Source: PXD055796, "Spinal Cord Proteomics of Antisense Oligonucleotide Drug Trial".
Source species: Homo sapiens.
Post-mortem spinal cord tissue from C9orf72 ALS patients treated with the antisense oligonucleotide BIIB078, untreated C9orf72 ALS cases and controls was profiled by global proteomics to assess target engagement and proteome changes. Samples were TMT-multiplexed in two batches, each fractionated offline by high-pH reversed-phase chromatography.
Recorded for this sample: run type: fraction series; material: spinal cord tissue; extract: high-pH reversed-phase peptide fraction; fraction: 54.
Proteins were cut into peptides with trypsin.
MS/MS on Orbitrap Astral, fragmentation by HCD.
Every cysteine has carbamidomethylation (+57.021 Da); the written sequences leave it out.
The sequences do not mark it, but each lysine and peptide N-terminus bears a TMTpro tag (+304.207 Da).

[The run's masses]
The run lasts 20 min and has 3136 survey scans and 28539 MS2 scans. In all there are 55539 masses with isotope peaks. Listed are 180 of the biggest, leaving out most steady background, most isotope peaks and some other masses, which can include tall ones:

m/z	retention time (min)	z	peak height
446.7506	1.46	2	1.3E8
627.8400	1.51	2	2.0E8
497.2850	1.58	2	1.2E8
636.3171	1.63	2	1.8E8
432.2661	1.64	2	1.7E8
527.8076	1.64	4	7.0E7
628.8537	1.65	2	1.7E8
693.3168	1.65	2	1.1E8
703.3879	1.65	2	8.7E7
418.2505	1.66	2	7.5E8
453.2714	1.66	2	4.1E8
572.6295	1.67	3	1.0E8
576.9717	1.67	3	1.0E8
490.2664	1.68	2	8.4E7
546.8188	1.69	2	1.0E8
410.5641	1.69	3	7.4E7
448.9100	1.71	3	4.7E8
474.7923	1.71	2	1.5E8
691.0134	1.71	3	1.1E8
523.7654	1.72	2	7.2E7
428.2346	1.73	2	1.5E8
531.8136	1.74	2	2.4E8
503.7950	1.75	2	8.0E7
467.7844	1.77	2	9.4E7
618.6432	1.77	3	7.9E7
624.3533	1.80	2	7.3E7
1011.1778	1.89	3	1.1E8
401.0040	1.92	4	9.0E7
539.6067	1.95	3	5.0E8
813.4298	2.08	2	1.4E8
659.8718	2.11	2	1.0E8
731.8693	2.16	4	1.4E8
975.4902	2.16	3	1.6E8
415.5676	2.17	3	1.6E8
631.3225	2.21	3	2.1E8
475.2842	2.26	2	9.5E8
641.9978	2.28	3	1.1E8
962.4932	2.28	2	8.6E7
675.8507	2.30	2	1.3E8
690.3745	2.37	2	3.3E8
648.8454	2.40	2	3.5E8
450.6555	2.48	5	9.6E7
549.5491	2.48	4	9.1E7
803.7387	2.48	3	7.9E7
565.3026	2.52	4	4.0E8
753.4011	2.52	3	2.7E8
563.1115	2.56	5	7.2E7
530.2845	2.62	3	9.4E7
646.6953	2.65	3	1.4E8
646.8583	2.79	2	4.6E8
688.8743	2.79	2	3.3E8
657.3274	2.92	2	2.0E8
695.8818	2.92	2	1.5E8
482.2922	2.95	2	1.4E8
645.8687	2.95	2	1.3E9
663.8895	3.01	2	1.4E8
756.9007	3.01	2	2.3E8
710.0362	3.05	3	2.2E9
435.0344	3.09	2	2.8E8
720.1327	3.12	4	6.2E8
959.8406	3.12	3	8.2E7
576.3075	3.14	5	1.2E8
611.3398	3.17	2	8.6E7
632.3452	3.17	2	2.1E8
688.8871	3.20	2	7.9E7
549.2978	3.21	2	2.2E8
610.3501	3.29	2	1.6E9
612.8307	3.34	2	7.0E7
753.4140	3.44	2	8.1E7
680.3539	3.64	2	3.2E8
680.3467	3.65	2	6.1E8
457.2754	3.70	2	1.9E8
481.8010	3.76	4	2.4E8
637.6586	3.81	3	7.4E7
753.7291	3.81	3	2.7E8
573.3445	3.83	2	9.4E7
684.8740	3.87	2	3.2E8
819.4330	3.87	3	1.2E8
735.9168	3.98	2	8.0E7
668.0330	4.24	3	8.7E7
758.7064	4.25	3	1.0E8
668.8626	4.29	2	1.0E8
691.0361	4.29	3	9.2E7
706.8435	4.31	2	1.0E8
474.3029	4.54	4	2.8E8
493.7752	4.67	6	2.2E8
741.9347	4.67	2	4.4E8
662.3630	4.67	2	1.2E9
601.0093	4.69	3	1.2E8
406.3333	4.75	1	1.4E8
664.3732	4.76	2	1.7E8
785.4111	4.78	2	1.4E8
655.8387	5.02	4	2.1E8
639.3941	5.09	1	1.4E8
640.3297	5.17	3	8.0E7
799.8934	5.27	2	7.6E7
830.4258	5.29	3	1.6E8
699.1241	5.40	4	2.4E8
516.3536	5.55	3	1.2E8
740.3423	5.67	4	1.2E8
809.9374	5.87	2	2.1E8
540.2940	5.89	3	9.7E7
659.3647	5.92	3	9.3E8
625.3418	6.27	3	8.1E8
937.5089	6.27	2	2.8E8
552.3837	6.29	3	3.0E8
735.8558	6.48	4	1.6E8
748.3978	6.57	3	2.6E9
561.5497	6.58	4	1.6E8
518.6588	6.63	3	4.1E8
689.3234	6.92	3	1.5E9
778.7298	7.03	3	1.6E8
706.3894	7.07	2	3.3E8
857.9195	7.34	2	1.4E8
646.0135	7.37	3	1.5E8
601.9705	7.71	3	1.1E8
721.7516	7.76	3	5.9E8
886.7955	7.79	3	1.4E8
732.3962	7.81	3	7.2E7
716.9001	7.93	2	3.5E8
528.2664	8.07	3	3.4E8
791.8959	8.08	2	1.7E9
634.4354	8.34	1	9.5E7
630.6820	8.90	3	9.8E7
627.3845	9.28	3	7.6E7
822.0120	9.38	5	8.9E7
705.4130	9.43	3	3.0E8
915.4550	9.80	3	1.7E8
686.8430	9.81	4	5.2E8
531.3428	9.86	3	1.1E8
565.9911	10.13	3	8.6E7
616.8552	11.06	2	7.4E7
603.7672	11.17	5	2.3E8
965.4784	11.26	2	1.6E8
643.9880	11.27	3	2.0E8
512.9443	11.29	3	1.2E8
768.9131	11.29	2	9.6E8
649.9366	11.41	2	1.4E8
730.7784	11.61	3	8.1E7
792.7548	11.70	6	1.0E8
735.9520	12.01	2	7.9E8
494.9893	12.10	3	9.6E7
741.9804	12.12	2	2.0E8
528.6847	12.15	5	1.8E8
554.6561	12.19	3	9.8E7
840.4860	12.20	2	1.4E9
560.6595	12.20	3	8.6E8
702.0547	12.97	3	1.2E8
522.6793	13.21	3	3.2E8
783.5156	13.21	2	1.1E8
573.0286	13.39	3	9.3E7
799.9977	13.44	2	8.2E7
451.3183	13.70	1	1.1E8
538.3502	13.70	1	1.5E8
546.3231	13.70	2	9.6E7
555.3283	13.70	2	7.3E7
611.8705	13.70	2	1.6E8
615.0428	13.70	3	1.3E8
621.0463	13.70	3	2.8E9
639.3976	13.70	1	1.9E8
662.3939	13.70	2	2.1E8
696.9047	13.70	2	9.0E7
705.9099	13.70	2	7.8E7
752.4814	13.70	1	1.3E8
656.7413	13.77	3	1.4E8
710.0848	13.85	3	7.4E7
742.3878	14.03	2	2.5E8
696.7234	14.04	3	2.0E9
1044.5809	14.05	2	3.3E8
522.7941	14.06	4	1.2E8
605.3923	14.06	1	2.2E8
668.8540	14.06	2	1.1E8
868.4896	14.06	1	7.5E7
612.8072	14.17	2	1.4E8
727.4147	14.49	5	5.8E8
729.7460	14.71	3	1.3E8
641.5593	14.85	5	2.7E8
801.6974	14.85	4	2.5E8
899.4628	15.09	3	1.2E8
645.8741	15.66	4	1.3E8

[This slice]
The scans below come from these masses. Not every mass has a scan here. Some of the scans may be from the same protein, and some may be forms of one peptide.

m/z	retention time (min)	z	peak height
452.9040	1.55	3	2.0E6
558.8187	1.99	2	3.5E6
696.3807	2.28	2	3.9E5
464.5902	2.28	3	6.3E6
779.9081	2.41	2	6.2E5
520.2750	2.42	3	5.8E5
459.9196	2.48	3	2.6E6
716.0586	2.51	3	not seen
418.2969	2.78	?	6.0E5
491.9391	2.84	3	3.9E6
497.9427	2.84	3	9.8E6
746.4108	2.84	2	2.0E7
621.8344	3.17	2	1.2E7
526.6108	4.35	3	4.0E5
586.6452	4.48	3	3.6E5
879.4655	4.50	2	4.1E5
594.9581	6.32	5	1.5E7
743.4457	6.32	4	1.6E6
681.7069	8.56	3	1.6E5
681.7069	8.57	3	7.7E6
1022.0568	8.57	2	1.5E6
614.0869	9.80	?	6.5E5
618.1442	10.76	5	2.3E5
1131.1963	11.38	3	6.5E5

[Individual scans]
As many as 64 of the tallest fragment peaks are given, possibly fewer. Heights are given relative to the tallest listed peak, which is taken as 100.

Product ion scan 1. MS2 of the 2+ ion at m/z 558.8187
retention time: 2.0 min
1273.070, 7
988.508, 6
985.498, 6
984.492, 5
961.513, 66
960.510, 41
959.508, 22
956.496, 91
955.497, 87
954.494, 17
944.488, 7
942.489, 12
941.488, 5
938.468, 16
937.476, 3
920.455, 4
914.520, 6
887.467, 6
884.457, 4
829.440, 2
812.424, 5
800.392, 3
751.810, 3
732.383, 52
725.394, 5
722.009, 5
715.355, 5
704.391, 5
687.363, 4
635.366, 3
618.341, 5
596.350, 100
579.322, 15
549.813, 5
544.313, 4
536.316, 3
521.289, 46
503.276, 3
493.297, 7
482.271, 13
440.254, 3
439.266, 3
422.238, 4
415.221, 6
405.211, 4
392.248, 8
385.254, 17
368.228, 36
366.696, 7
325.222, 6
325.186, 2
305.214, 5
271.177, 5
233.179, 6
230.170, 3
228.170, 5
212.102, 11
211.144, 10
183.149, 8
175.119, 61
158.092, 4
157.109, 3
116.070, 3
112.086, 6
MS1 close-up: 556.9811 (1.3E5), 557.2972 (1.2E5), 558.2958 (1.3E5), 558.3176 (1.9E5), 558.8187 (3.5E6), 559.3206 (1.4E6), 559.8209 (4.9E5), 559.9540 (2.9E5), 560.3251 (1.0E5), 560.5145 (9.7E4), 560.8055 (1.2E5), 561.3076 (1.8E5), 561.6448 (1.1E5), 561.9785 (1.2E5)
Plausible peptides:
1. SEPNPLR (prob. 0.99)
Peak annotations: y(5) at 596.35 | y(1) at 175.12 | b(4) at 732.38 | b(2) at 521.29 | y(3)-NH3 at 368.23 | y(3) at 385.25 | y(5)-NH3 at 579.32 | y(4)-NH3 at 482.27 | internal PN at 212.10 | internal PL at 211.14 | b(1) at 392.25 | internal PL-CO at 183.15 | a(2) at 493.30 | immonium R-NH3 at 112.09 | a(4) at 704.39 | tag ion at 305.21 | y(2)-NH3 at 271.18 | b(3) at 618.34 | y(6) at 725.39 | b(4)-NH3 at 715.36 | precursor-H2O^2 at 549.81 | internal PNPL at 422.24 | y(1)-NH3 at 158.09 | y(1)-H2O at 157.11 | b(2)-H2O at 503.28 | b(5) at 829.44 | internal NPL at 325.19

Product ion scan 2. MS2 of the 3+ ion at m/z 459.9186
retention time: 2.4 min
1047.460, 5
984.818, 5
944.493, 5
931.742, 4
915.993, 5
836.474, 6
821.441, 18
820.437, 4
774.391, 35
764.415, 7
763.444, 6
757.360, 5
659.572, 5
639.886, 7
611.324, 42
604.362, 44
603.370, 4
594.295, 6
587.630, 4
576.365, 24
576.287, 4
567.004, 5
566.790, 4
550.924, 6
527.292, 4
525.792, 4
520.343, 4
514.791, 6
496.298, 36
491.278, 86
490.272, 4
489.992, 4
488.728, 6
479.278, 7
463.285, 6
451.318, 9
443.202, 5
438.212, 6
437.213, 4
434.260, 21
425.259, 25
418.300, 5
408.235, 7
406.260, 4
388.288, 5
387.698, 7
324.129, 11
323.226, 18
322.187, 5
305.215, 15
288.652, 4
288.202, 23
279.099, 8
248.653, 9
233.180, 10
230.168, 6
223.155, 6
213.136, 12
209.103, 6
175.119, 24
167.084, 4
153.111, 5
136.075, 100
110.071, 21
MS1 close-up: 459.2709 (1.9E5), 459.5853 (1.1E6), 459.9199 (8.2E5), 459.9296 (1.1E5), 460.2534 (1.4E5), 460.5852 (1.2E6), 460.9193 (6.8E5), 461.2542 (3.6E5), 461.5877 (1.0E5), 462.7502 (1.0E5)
Plausible peptides:
1. EGIYDAHIR (prob. 0.99)
Peak annotations: immonium Y at 136.08 | b(2) at 491.28 | b(3) at 604.36 | y(5) at 611.32 | y(4) at 496.30 | y(6) at 774.39 | y(3) at 425.26 | a(3) at 576.37 | y(1) at 175.12 | y(2) at 288.20 | b(1) at 434.26 | immonium H at 110.07 | tag ion at 305.22 | y(3)^2 at 213.14 | internal DAH at 324.13 | y(4)^2 at 248.65 | internal YD at 279.10 | y(6)^2 at 387.70 | y(3)-NH3 at 408.24 | a(2) at 463.29 | internal AH at 209.10 | y(5)-NH3 at 594.30 | y(8) at 944.49 | y(6)-NH3 at 757.36 | internal AHI at 322.19 | a(1) at 406.26 | internal DAHI at 437.21

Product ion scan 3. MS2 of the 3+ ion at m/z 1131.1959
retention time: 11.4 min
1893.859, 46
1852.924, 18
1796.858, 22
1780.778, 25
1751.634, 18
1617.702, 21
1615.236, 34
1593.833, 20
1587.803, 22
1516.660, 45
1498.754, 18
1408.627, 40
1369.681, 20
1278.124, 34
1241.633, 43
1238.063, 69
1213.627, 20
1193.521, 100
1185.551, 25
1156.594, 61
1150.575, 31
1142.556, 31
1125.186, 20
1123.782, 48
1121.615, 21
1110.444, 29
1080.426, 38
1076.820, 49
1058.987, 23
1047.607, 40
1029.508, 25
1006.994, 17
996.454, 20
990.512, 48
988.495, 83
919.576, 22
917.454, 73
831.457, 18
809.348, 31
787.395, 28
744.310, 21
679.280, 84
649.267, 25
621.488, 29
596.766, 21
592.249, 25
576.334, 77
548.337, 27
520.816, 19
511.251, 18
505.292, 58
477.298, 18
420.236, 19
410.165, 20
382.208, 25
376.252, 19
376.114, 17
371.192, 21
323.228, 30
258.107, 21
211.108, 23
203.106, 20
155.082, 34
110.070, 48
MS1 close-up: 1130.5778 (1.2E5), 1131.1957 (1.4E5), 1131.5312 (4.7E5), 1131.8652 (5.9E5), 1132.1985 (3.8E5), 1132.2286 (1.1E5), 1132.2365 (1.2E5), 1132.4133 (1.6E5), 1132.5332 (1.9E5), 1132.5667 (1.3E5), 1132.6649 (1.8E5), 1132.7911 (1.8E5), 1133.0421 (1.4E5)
Plausible peptides:
1. AEAPEDAPGVQELYTHWLQGTDSECAGR (prob. 0.99)
Peak annotations: y(11) at 1193.52 | y(6) at 679.28 | b(7) at 988.50 | b(3) at 576.33 | b(6) at 917.45 | y(22)^2 at 1238.06 | b(18)^2 at 1156.59 | b(2) at 505.29 | immonium H at 110.07 | y(16) at 1893.86 | y(13) at 1516.66 | b(10) at 1241.63 | y(25)^2 at 1408.63 | y(10) at 1080.43 | internal PG at 155.08 | b(9) at 1142.56 | y(14)^2 at 809.35 | a(3) at 548.34 | internal PGVQ at 382.21 | y(5) at 592.25 | y(15) at 1780.78 | y(14) at 1617.70 | internal QE at 258.11 | internal QEL at 371.19 | precursor-H2O^3 at 1125.19 | b(11) at 1369.68 | b(13)-H2O at 1593.83 | b(1) at 376.25 | b(12) at 1498.75 | a(2) at 477.30 | internal PGVQE at 511.25 | b(16)^2 at 1006.99

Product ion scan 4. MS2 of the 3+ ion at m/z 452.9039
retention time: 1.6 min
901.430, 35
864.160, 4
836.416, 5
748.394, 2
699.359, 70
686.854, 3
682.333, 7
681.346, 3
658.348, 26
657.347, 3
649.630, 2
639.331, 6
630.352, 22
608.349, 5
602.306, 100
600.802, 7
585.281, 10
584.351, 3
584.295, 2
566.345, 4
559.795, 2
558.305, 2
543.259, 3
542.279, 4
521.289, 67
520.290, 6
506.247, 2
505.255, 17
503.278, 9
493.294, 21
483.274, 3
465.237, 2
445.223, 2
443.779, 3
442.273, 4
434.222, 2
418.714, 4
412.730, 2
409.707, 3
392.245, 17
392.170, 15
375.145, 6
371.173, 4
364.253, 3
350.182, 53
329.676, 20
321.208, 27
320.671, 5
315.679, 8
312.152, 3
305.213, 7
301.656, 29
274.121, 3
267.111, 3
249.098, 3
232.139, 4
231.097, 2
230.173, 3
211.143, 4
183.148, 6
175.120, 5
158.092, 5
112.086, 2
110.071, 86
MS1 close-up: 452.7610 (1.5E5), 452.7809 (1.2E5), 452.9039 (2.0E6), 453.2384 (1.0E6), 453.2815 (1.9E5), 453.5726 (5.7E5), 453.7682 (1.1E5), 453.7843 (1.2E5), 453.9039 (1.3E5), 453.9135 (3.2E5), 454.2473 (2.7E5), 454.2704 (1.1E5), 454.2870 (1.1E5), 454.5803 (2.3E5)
Plausible peptides:
1. SEHPPLCGR (prob. 0.99)
Peak annotations: y(5) at 602.31 | immonium H at 110.07 | y(6) at 699.36 | b(2) at 521.29 | y(6)^2 at 350.18 | y(5)^2 at 301.66 | b(3) at 658.35 | a(3) at 630.35 | a(2) at 493.29 | b(3)^2 at 329.68 | y(4) at 505.26 | b(1) at 392.25 | y(3) at 392.17 | y(5)-NH3 at 585.28 | b(2)-H2O at 503.28 | tag ion at 305.21 | y(6)-NH3 at 682.33 | y(3)-NH3 at 375.15 | internal PL-CO at 183.15 | y(1)-NH3 at 158.09 | y(7) at 836.42 | y(1) at 175.12 | b(3)-H2O^2 at 320.67 | internal PLC at 371.17 | internal PL at 211.14 | y(2) at 232.14 | y(7)^2 at 418.71 | a(1) at 364.25 | internal LC at 274.12 | b(6)^2 at 483.27 | immonium R-NH3 at 112.09

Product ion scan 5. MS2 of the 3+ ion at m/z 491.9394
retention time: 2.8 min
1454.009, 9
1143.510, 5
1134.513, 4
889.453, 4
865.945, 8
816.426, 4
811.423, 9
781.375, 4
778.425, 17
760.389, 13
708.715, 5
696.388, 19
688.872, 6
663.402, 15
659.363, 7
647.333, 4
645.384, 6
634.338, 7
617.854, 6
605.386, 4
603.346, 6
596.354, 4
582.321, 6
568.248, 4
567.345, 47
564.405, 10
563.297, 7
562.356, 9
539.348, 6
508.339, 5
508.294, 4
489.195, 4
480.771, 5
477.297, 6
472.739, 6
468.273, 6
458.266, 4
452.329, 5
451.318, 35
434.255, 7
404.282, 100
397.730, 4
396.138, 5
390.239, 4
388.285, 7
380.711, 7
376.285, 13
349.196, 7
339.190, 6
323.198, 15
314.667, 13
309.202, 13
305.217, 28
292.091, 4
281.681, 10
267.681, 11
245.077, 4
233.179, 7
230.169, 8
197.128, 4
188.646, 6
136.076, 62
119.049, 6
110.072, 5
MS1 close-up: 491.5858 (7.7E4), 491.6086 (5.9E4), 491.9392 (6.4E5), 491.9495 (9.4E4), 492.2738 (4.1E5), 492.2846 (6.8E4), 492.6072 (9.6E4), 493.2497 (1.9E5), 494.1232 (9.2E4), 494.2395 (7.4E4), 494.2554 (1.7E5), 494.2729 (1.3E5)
Plausible peptides:
1. VYEDET(-h2o)K (prob. 0.75)
2. VYEDE(-h2o)TK (prob. 0.15)
Localization is not certain.
Peak annotations (best match): b(1) at 404.28 | immonium Y at 136.08 | b(2) at 567.35 | y(1) at 451.32 | b(3) at 696.39 | y(4) at 778.43 | y(3)-H2O^2 at 323.20 | y(3) at 663.40 | a(1) at 376.29 | y(2)^2 at 267.68 | y(4)-H2O^2 at 380.71 | y(3)-H2O at 645.38 | a(2) at 539.35 | y(5)-H2O at 889.45 | internal ED at 245.08

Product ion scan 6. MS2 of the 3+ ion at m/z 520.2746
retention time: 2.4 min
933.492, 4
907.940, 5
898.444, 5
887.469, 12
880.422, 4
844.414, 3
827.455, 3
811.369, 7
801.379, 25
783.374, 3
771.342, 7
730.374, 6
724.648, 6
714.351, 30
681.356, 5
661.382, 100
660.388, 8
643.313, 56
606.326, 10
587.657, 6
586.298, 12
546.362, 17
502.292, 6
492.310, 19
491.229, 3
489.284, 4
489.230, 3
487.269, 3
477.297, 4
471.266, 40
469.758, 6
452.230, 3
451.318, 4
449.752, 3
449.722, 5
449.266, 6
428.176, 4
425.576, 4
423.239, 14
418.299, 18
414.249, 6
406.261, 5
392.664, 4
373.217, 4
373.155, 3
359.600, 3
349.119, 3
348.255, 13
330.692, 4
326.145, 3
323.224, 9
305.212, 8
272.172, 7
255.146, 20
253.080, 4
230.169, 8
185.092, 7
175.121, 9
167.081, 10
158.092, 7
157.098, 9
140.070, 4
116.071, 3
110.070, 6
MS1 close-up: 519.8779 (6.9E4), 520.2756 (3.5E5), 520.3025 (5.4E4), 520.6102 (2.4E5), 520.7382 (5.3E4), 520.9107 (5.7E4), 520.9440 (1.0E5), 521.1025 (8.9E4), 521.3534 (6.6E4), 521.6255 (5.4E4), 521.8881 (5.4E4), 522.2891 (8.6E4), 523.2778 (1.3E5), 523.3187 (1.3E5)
Plausible peptides:
1. LAGDPSAGDGAAPR (prob. 0.99)
Peak annotations: b(4) at 661.38 | y(7) at 643.31 | y(5) at 471.27 | y(8) at 714.35 | y(9) at 801.38 | y(2)-NH3 at 255.15 | b(1) at 418.30 | b(3) at 546.36 | y(6) at 586.30 | internal PS-H2O at 167.08 | internal PS-CO at 157.10 | y(1) at 175.12 | tag ion at 305.21 | y(1)-NH3 at 158.09 | y(2) at 272.17 | internal PS at 185.09 | y(4) at 414.25 | y(10) at 898.44 | y(10)^2 at 449.72 | y(10)-H2O at 880.42 | internal PSAGD at 428.18 | b(6)-H2O at 827.46 | y(9)-H2O at 783.37

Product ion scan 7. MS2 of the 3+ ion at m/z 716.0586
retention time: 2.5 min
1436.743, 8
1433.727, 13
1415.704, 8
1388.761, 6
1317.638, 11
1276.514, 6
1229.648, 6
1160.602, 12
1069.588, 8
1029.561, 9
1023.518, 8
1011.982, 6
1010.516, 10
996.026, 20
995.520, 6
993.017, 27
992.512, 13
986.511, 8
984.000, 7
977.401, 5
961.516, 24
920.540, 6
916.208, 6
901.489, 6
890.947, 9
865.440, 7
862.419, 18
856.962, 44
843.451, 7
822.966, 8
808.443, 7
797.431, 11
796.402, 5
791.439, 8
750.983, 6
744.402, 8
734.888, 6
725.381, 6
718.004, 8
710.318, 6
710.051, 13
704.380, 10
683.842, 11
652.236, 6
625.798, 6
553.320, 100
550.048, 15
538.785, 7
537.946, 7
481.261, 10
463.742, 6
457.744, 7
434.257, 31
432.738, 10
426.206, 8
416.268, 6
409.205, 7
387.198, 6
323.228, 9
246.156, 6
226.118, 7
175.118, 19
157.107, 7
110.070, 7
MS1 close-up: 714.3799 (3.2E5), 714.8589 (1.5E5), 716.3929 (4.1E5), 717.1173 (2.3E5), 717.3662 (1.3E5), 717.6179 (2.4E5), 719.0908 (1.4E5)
Plausible peptides:
1. EPQGALERPPVDHGLAR (prob. 0.99)
Peak annotations: y(5) at 553.32 | y(16)^2 at 856.96 | b(1) at 434.26 | y(9) at 961.52 | y(1) at 175.12 | precursor-H2O^3 at 710.05 | b(12)^2 at 797.43 | y(9)^2 at 481.26 | y(8)^2 at 432.74 | b(7) at 1029.56 | y(14)^2 at 744.40 | y(1)-H2O at 157.11 | internal PQ at 226.12 | y(15)^2 at 808.44 | internal PPVD at 409.21 | immonium H at 110.07 | y(2) at 246.16 | y(4) at 416.27 | y(11)-NH3 at 1229.65

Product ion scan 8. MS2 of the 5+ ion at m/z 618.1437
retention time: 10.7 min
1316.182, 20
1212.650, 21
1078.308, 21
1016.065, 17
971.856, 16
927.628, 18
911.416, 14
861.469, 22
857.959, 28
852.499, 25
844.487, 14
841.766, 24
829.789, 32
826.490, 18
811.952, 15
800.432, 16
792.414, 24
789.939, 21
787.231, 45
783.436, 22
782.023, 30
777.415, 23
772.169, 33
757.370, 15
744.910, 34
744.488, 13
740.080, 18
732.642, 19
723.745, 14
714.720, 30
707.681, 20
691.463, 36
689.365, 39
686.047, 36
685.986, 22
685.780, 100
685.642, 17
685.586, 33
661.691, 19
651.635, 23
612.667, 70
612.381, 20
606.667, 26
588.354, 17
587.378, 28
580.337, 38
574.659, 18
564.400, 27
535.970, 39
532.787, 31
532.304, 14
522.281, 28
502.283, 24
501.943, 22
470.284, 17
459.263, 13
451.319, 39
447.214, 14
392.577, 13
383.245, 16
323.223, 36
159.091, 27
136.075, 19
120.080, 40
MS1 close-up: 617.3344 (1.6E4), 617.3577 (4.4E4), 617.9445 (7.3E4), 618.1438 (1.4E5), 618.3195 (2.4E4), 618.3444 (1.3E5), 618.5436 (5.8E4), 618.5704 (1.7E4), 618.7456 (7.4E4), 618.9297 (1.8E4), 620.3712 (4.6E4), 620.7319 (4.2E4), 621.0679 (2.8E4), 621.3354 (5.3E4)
Plausible peptides: no confident match

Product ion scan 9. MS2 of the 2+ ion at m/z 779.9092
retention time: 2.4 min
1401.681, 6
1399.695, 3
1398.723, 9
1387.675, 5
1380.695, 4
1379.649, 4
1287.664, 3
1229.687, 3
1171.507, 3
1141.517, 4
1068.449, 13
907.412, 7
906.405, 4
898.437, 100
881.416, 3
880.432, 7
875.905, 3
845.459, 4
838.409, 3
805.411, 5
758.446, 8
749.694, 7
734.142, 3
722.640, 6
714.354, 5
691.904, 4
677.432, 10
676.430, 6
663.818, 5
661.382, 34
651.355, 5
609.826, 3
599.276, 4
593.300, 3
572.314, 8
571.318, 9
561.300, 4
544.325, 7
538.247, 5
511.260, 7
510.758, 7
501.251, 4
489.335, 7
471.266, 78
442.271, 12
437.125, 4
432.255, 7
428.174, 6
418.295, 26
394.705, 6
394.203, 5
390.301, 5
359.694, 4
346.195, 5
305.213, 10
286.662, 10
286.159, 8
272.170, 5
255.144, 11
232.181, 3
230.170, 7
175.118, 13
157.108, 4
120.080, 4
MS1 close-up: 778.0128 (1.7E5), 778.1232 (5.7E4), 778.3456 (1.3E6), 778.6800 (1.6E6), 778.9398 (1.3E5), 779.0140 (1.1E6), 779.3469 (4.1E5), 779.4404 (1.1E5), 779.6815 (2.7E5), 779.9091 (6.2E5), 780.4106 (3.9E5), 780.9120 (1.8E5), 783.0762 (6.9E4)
Same neutral mass as scan 6, at another charge and at about the same time. Shared peaks include that scan's b(1), b(4), y(1), y(2), y(5), y(8) and y(10).
Plausible peptides:
1. LAGDPSAGDGAAPR (prob. 0.99)
Peak annotations: y(10) at 898.44 | y(5) at 471.27 | b(4) at 661.38 | b(1) at 418.30 | y(1) at 175.12 | y(2)-NH3 at 255.14 | tag ion at 305.21 | b(5) at 758.45 | b(2) at 489.34 | y(10)-H2O at 880.43 | internal PSAGD at 428.17 | y(8) at 714.35 | a(1) at 390.30 | y(2) at 272.17 | b(6) at 845.46 | y(13) at 1141.52 | y(1)-H2O at 157.11 | y(10)-NH3 at 881.42 | b(12) at 1287.66
Likely interfering peptide: HEFSVDM(ox)TCGGCAEAVSR [z=3] - y(4) at 432.26 | y(5) at 561.30 | b(2) at 571.32 | b(4) at 805.41 | y(9) at 906.41

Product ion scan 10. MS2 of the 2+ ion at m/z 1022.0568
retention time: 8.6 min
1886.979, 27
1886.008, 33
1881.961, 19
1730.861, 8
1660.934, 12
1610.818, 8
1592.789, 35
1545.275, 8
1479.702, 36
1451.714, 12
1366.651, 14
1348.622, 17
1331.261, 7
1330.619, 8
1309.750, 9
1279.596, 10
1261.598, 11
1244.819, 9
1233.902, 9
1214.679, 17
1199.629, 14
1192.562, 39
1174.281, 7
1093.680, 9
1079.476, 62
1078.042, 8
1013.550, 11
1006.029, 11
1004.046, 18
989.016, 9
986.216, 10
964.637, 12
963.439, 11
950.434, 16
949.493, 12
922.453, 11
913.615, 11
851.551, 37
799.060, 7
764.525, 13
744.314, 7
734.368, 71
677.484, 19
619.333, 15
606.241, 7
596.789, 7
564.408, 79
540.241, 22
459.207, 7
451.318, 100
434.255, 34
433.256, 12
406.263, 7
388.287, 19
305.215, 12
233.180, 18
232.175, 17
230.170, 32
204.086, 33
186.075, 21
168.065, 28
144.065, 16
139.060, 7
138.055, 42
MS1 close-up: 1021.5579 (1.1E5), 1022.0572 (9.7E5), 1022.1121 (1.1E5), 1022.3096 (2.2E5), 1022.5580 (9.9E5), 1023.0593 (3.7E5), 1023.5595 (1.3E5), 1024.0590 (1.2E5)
Plausible peptides:
1. EGQDSEELSSLIK (prob. 0.99)
Peak annotations: y(1) at 451.32 | y(2) at 564.41 | b(4) at 734.37 | b(7) at 1079.48 | b(8) at 1192.56 | y(5) at 851.55 | b(11) at 1479.70 | b(12) at 1592.79 | b(1) at 434.26 | y(3) at 677.48 | b(10)-H2O at 1348.62 | b(6) at 950.43 | b(3) at 619.33 | y(4) at 764.53 | a(11) at 1451.71 | y(6) at 964.64 | tag ion at 305.22 | b(9)-H2O at 1261.60 | precursor-NH3^2 at 1013.55 | b(9) at 1279.60 | y(9) at 1309.75 | y(7) at 1093.68 | a(1) at 406.26 | internal SEEL at 459.21

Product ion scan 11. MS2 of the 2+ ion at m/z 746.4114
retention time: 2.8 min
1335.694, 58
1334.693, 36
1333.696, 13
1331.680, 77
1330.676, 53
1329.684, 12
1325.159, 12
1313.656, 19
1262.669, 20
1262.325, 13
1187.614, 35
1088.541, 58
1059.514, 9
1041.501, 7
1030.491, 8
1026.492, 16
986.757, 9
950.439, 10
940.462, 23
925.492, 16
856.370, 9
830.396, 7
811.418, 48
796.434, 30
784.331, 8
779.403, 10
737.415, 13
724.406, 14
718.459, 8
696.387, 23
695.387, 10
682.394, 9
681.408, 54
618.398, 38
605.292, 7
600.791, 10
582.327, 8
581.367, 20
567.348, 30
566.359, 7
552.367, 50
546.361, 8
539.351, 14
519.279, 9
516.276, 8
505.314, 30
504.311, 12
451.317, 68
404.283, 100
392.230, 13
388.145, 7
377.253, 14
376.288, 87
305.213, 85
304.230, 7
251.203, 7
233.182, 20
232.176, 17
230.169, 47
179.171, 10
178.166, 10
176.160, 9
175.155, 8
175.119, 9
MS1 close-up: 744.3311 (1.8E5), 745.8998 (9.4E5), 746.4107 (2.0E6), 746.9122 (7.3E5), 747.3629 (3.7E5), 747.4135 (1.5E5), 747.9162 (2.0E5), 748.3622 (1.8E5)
Plausible peptides:
1. VYEDETK (prob. 0.99)
Peak annotations: b(1) at 404.28 | a(1) at 376.29 | tag ion at 305.21 | y(1) at 451.32 | y(6) at 1088.54 | y(3) at 681.41 | y(2) at 552.37 | b(4) at 811.42 | b(2) at 567.35 | y(4) at 796.43 | b(3) at 696.39 | b(5) at 940.46 | y(5) at 925.49 | a(2) at 539.35 | precursor-H2O^2 at 737.42 | y(4)-NH3 at 779.40 | b(6) at 1041.50

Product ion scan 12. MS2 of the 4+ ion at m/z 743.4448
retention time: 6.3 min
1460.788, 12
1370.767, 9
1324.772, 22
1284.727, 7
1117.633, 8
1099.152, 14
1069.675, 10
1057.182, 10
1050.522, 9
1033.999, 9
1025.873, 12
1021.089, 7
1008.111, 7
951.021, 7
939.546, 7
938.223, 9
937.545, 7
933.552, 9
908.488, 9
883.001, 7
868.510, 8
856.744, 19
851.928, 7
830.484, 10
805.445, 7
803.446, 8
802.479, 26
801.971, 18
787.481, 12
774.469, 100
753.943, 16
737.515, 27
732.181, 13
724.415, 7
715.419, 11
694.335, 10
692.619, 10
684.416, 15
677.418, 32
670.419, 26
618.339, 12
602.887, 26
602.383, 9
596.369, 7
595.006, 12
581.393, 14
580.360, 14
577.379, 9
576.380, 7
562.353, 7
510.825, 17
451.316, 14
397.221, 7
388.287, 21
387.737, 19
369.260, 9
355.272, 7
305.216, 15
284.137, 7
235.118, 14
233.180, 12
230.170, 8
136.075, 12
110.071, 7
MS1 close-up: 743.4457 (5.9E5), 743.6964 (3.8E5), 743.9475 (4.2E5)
Plausible peptides:
1. KPWLAYPHYKPPEK (prob. 0.99)
Peak annotations: y(4) at 774.47 | y(3) at 677.42 | b(1) at 737.52 | y(8)^2 at 802.48 | b(5)^2 at 602.89 | y(4)^2 at 387.74 | b(3)^2 at 510.83 | y(7)^2 at 753.94 | b(6)^2 at 684.42 | b(10)^2 at 1099.15 | y(2) at 580.36 | y(1) at 451.32 | internal PH at 235.12 | immonium Y at 136.08 | internal PHYK at 830.48 | b(1)^2 at 369.26 | y(13)^2 at 1117.63 | internal PW at 284.14 | immonium H at 110.07 | internal PWL at 397.22 | internal YK at 596.37 | b(9)^2 at 883.00 | y(2)-H2O at 562.35

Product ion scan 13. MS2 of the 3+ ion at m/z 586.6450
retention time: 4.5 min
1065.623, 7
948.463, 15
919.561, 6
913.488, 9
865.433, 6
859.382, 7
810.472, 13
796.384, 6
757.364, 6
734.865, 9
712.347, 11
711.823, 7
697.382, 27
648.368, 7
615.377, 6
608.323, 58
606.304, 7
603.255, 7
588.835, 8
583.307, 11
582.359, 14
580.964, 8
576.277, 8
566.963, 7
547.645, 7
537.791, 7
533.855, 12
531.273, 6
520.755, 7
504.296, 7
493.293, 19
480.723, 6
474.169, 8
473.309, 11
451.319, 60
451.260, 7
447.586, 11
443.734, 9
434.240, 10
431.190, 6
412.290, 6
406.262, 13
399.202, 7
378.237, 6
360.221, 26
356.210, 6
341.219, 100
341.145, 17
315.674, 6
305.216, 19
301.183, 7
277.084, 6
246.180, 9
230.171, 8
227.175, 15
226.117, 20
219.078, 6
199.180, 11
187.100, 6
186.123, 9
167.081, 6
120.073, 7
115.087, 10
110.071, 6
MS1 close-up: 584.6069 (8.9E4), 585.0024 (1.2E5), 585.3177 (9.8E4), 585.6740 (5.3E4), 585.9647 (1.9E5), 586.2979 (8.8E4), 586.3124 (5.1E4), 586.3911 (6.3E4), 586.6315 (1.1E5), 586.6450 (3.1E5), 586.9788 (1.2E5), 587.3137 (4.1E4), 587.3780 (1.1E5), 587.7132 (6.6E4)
Plausible peptides:
1. TSDPQDLDMK (prob. 0.99)
Peak annotations: y(1) at 451.32 | b(3) at 608.32 | y(3) at 697.38 | b(2) at 493.29 | tag ion at 305.22 | internal DPQ at 341.15 | b(6) at 948.46 | y(2) at 582.36 | y(4) at 810.47 | b(1) at 406.26 | precursor-NH3^3 at 580.96

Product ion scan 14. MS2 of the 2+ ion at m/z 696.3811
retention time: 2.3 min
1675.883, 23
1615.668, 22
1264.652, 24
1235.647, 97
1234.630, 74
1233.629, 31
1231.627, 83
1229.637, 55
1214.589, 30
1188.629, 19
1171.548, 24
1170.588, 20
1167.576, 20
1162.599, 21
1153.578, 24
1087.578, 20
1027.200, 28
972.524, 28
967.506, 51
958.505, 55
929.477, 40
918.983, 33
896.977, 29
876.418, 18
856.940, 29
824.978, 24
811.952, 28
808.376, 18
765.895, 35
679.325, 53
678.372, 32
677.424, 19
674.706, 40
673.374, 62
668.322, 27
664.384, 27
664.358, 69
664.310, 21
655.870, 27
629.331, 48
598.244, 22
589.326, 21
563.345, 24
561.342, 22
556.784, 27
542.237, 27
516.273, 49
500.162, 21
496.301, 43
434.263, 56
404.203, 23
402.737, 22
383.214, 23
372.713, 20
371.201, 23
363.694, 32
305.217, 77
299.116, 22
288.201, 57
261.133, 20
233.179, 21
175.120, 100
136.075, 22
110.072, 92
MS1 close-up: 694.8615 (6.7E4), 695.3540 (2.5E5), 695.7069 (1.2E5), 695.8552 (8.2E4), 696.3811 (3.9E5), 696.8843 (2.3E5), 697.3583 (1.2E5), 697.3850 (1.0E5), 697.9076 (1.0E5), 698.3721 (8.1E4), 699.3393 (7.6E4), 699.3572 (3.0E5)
Plausible peptides:
1. EGIYEAHIR (prob. 0.98)
Peak annotations: y(1) at 175.12 | immonium H at 110.07 | tag ion at 305.22 | y(2) at 288.20 | b(1) at 434.26 | y(8) at 958.51 | b(6) at 967.51 | y(4) at 496.30 | immonium Y at 136.08

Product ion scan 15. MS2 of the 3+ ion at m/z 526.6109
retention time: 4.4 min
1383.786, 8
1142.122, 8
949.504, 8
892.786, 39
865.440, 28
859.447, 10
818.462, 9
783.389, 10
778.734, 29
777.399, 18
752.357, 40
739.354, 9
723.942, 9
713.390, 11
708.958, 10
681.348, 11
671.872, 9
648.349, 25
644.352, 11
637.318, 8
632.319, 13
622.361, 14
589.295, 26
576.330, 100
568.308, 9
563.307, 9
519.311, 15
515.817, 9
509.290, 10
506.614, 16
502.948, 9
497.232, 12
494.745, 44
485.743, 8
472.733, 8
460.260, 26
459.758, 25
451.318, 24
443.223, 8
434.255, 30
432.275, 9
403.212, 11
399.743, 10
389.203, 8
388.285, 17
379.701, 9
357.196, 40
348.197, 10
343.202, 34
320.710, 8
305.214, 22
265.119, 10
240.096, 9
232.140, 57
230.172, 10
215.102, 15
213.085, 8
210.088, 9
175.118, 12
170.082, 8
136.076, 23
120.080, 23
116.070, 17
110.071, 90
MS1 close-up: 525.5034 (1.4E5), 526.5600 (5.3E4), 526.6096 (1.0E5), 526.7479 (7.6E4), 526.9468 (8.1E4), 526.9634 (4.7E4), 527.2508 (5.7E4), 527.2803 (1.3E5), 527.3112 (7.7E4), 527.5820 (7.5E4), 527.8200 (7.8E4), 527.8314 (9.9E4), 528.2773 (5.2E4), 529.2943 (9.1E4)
Plausible peptides:
1. VDGHLYELDGR (prob. 0.99)
Peak annotations: b(3) at 576.33 | immonium H at 110.07 | y(2) at 232.14 | b(4)^2 at 357.20 | y(6) at 752.36 | y(7) at 865.44 | y(5) at 589.30 | immonium Y at 136.08 | tag ion at 305.21 | b(2) at 519.31 | y(1) at 175.12 | b(4) at 713.39 | b(4)-H2O^2 at 348.20 | y(4)-NH3 at 443.22

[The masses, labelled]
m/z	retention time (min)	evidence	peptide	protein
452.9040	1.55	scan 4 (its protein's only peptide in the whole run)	SEHPPLCGR	SF3B3 (rests on one peptide)
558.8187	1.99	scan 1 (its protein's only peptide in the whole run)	SEPNPLR	SMIM18 (rests on one peptide)
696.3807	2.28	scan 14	EGIYEAHIR	CLCN3
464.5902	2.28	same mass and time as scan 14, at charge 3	EGIYEAHIR	CLCN3
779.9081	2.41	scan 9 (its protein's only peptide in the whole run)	LAGDPSAGDGAAPR	PDXP (rests on one peptide)
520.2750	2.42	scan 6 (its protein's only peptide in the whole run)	LAGDPSAGDGAAPR	PDXP (rests on one peptide)
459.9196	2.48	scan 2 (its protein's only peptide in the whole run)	EGIYDAHIR	CLCN5 (rests on one peptide)
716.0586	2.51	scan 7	EPQGALERPPVDHGLAR	DHTKD1
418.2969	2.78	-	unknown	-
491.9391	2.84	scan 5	VYEDET(-h2o)K (site uncertain)	PALM
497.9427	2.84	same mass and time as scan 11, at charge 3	VYEDETK	PALM
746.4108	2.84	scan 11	VYEDETK	PALM
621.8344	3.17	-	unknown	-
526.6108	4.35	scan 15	VDGHLYELDGR	UCHL1 (or a close relative)
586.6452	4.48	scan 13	TSDPQDLDMK	PALM
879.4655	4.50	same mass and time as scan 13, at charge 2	TSDPQDLDMK	PALM
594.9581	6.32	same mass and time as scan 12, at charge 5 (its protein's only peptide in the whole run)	KPWLAYPHYKPPEK	PCYOX1 (rests on one peptide)
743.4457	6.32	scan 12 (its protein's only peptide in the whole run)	KPWLAYPHYKPPEK	PCYOX1 (rests on one peptide)
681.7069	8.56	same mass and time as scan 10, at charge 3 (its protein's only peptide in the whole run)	EGQDSEELSSLIK	LIPE (rests on one peptide)
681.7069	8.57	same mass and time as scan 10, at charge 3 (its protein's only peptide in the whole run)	EGQDSEELSSLIK	LIPE (rests on one peptide)
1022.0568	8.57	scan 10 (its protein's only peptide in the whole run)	EGQDSEELSSLIK	LIPE (rests on one peptide)
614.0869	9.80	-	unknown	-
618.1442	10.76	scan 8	unknown	-
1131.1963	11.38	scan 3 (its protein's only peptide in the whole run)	AEAPEDAPGVQELYTHWLQGTDSECAGR	CIAO3 (rests on one peptide)

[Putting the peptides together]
- Scans 5, 11 and 13: 2 peptides of Paralemmin-1 (PALM, O75781). These scans cover residues 205-211 and 368-377 of its 387 residues.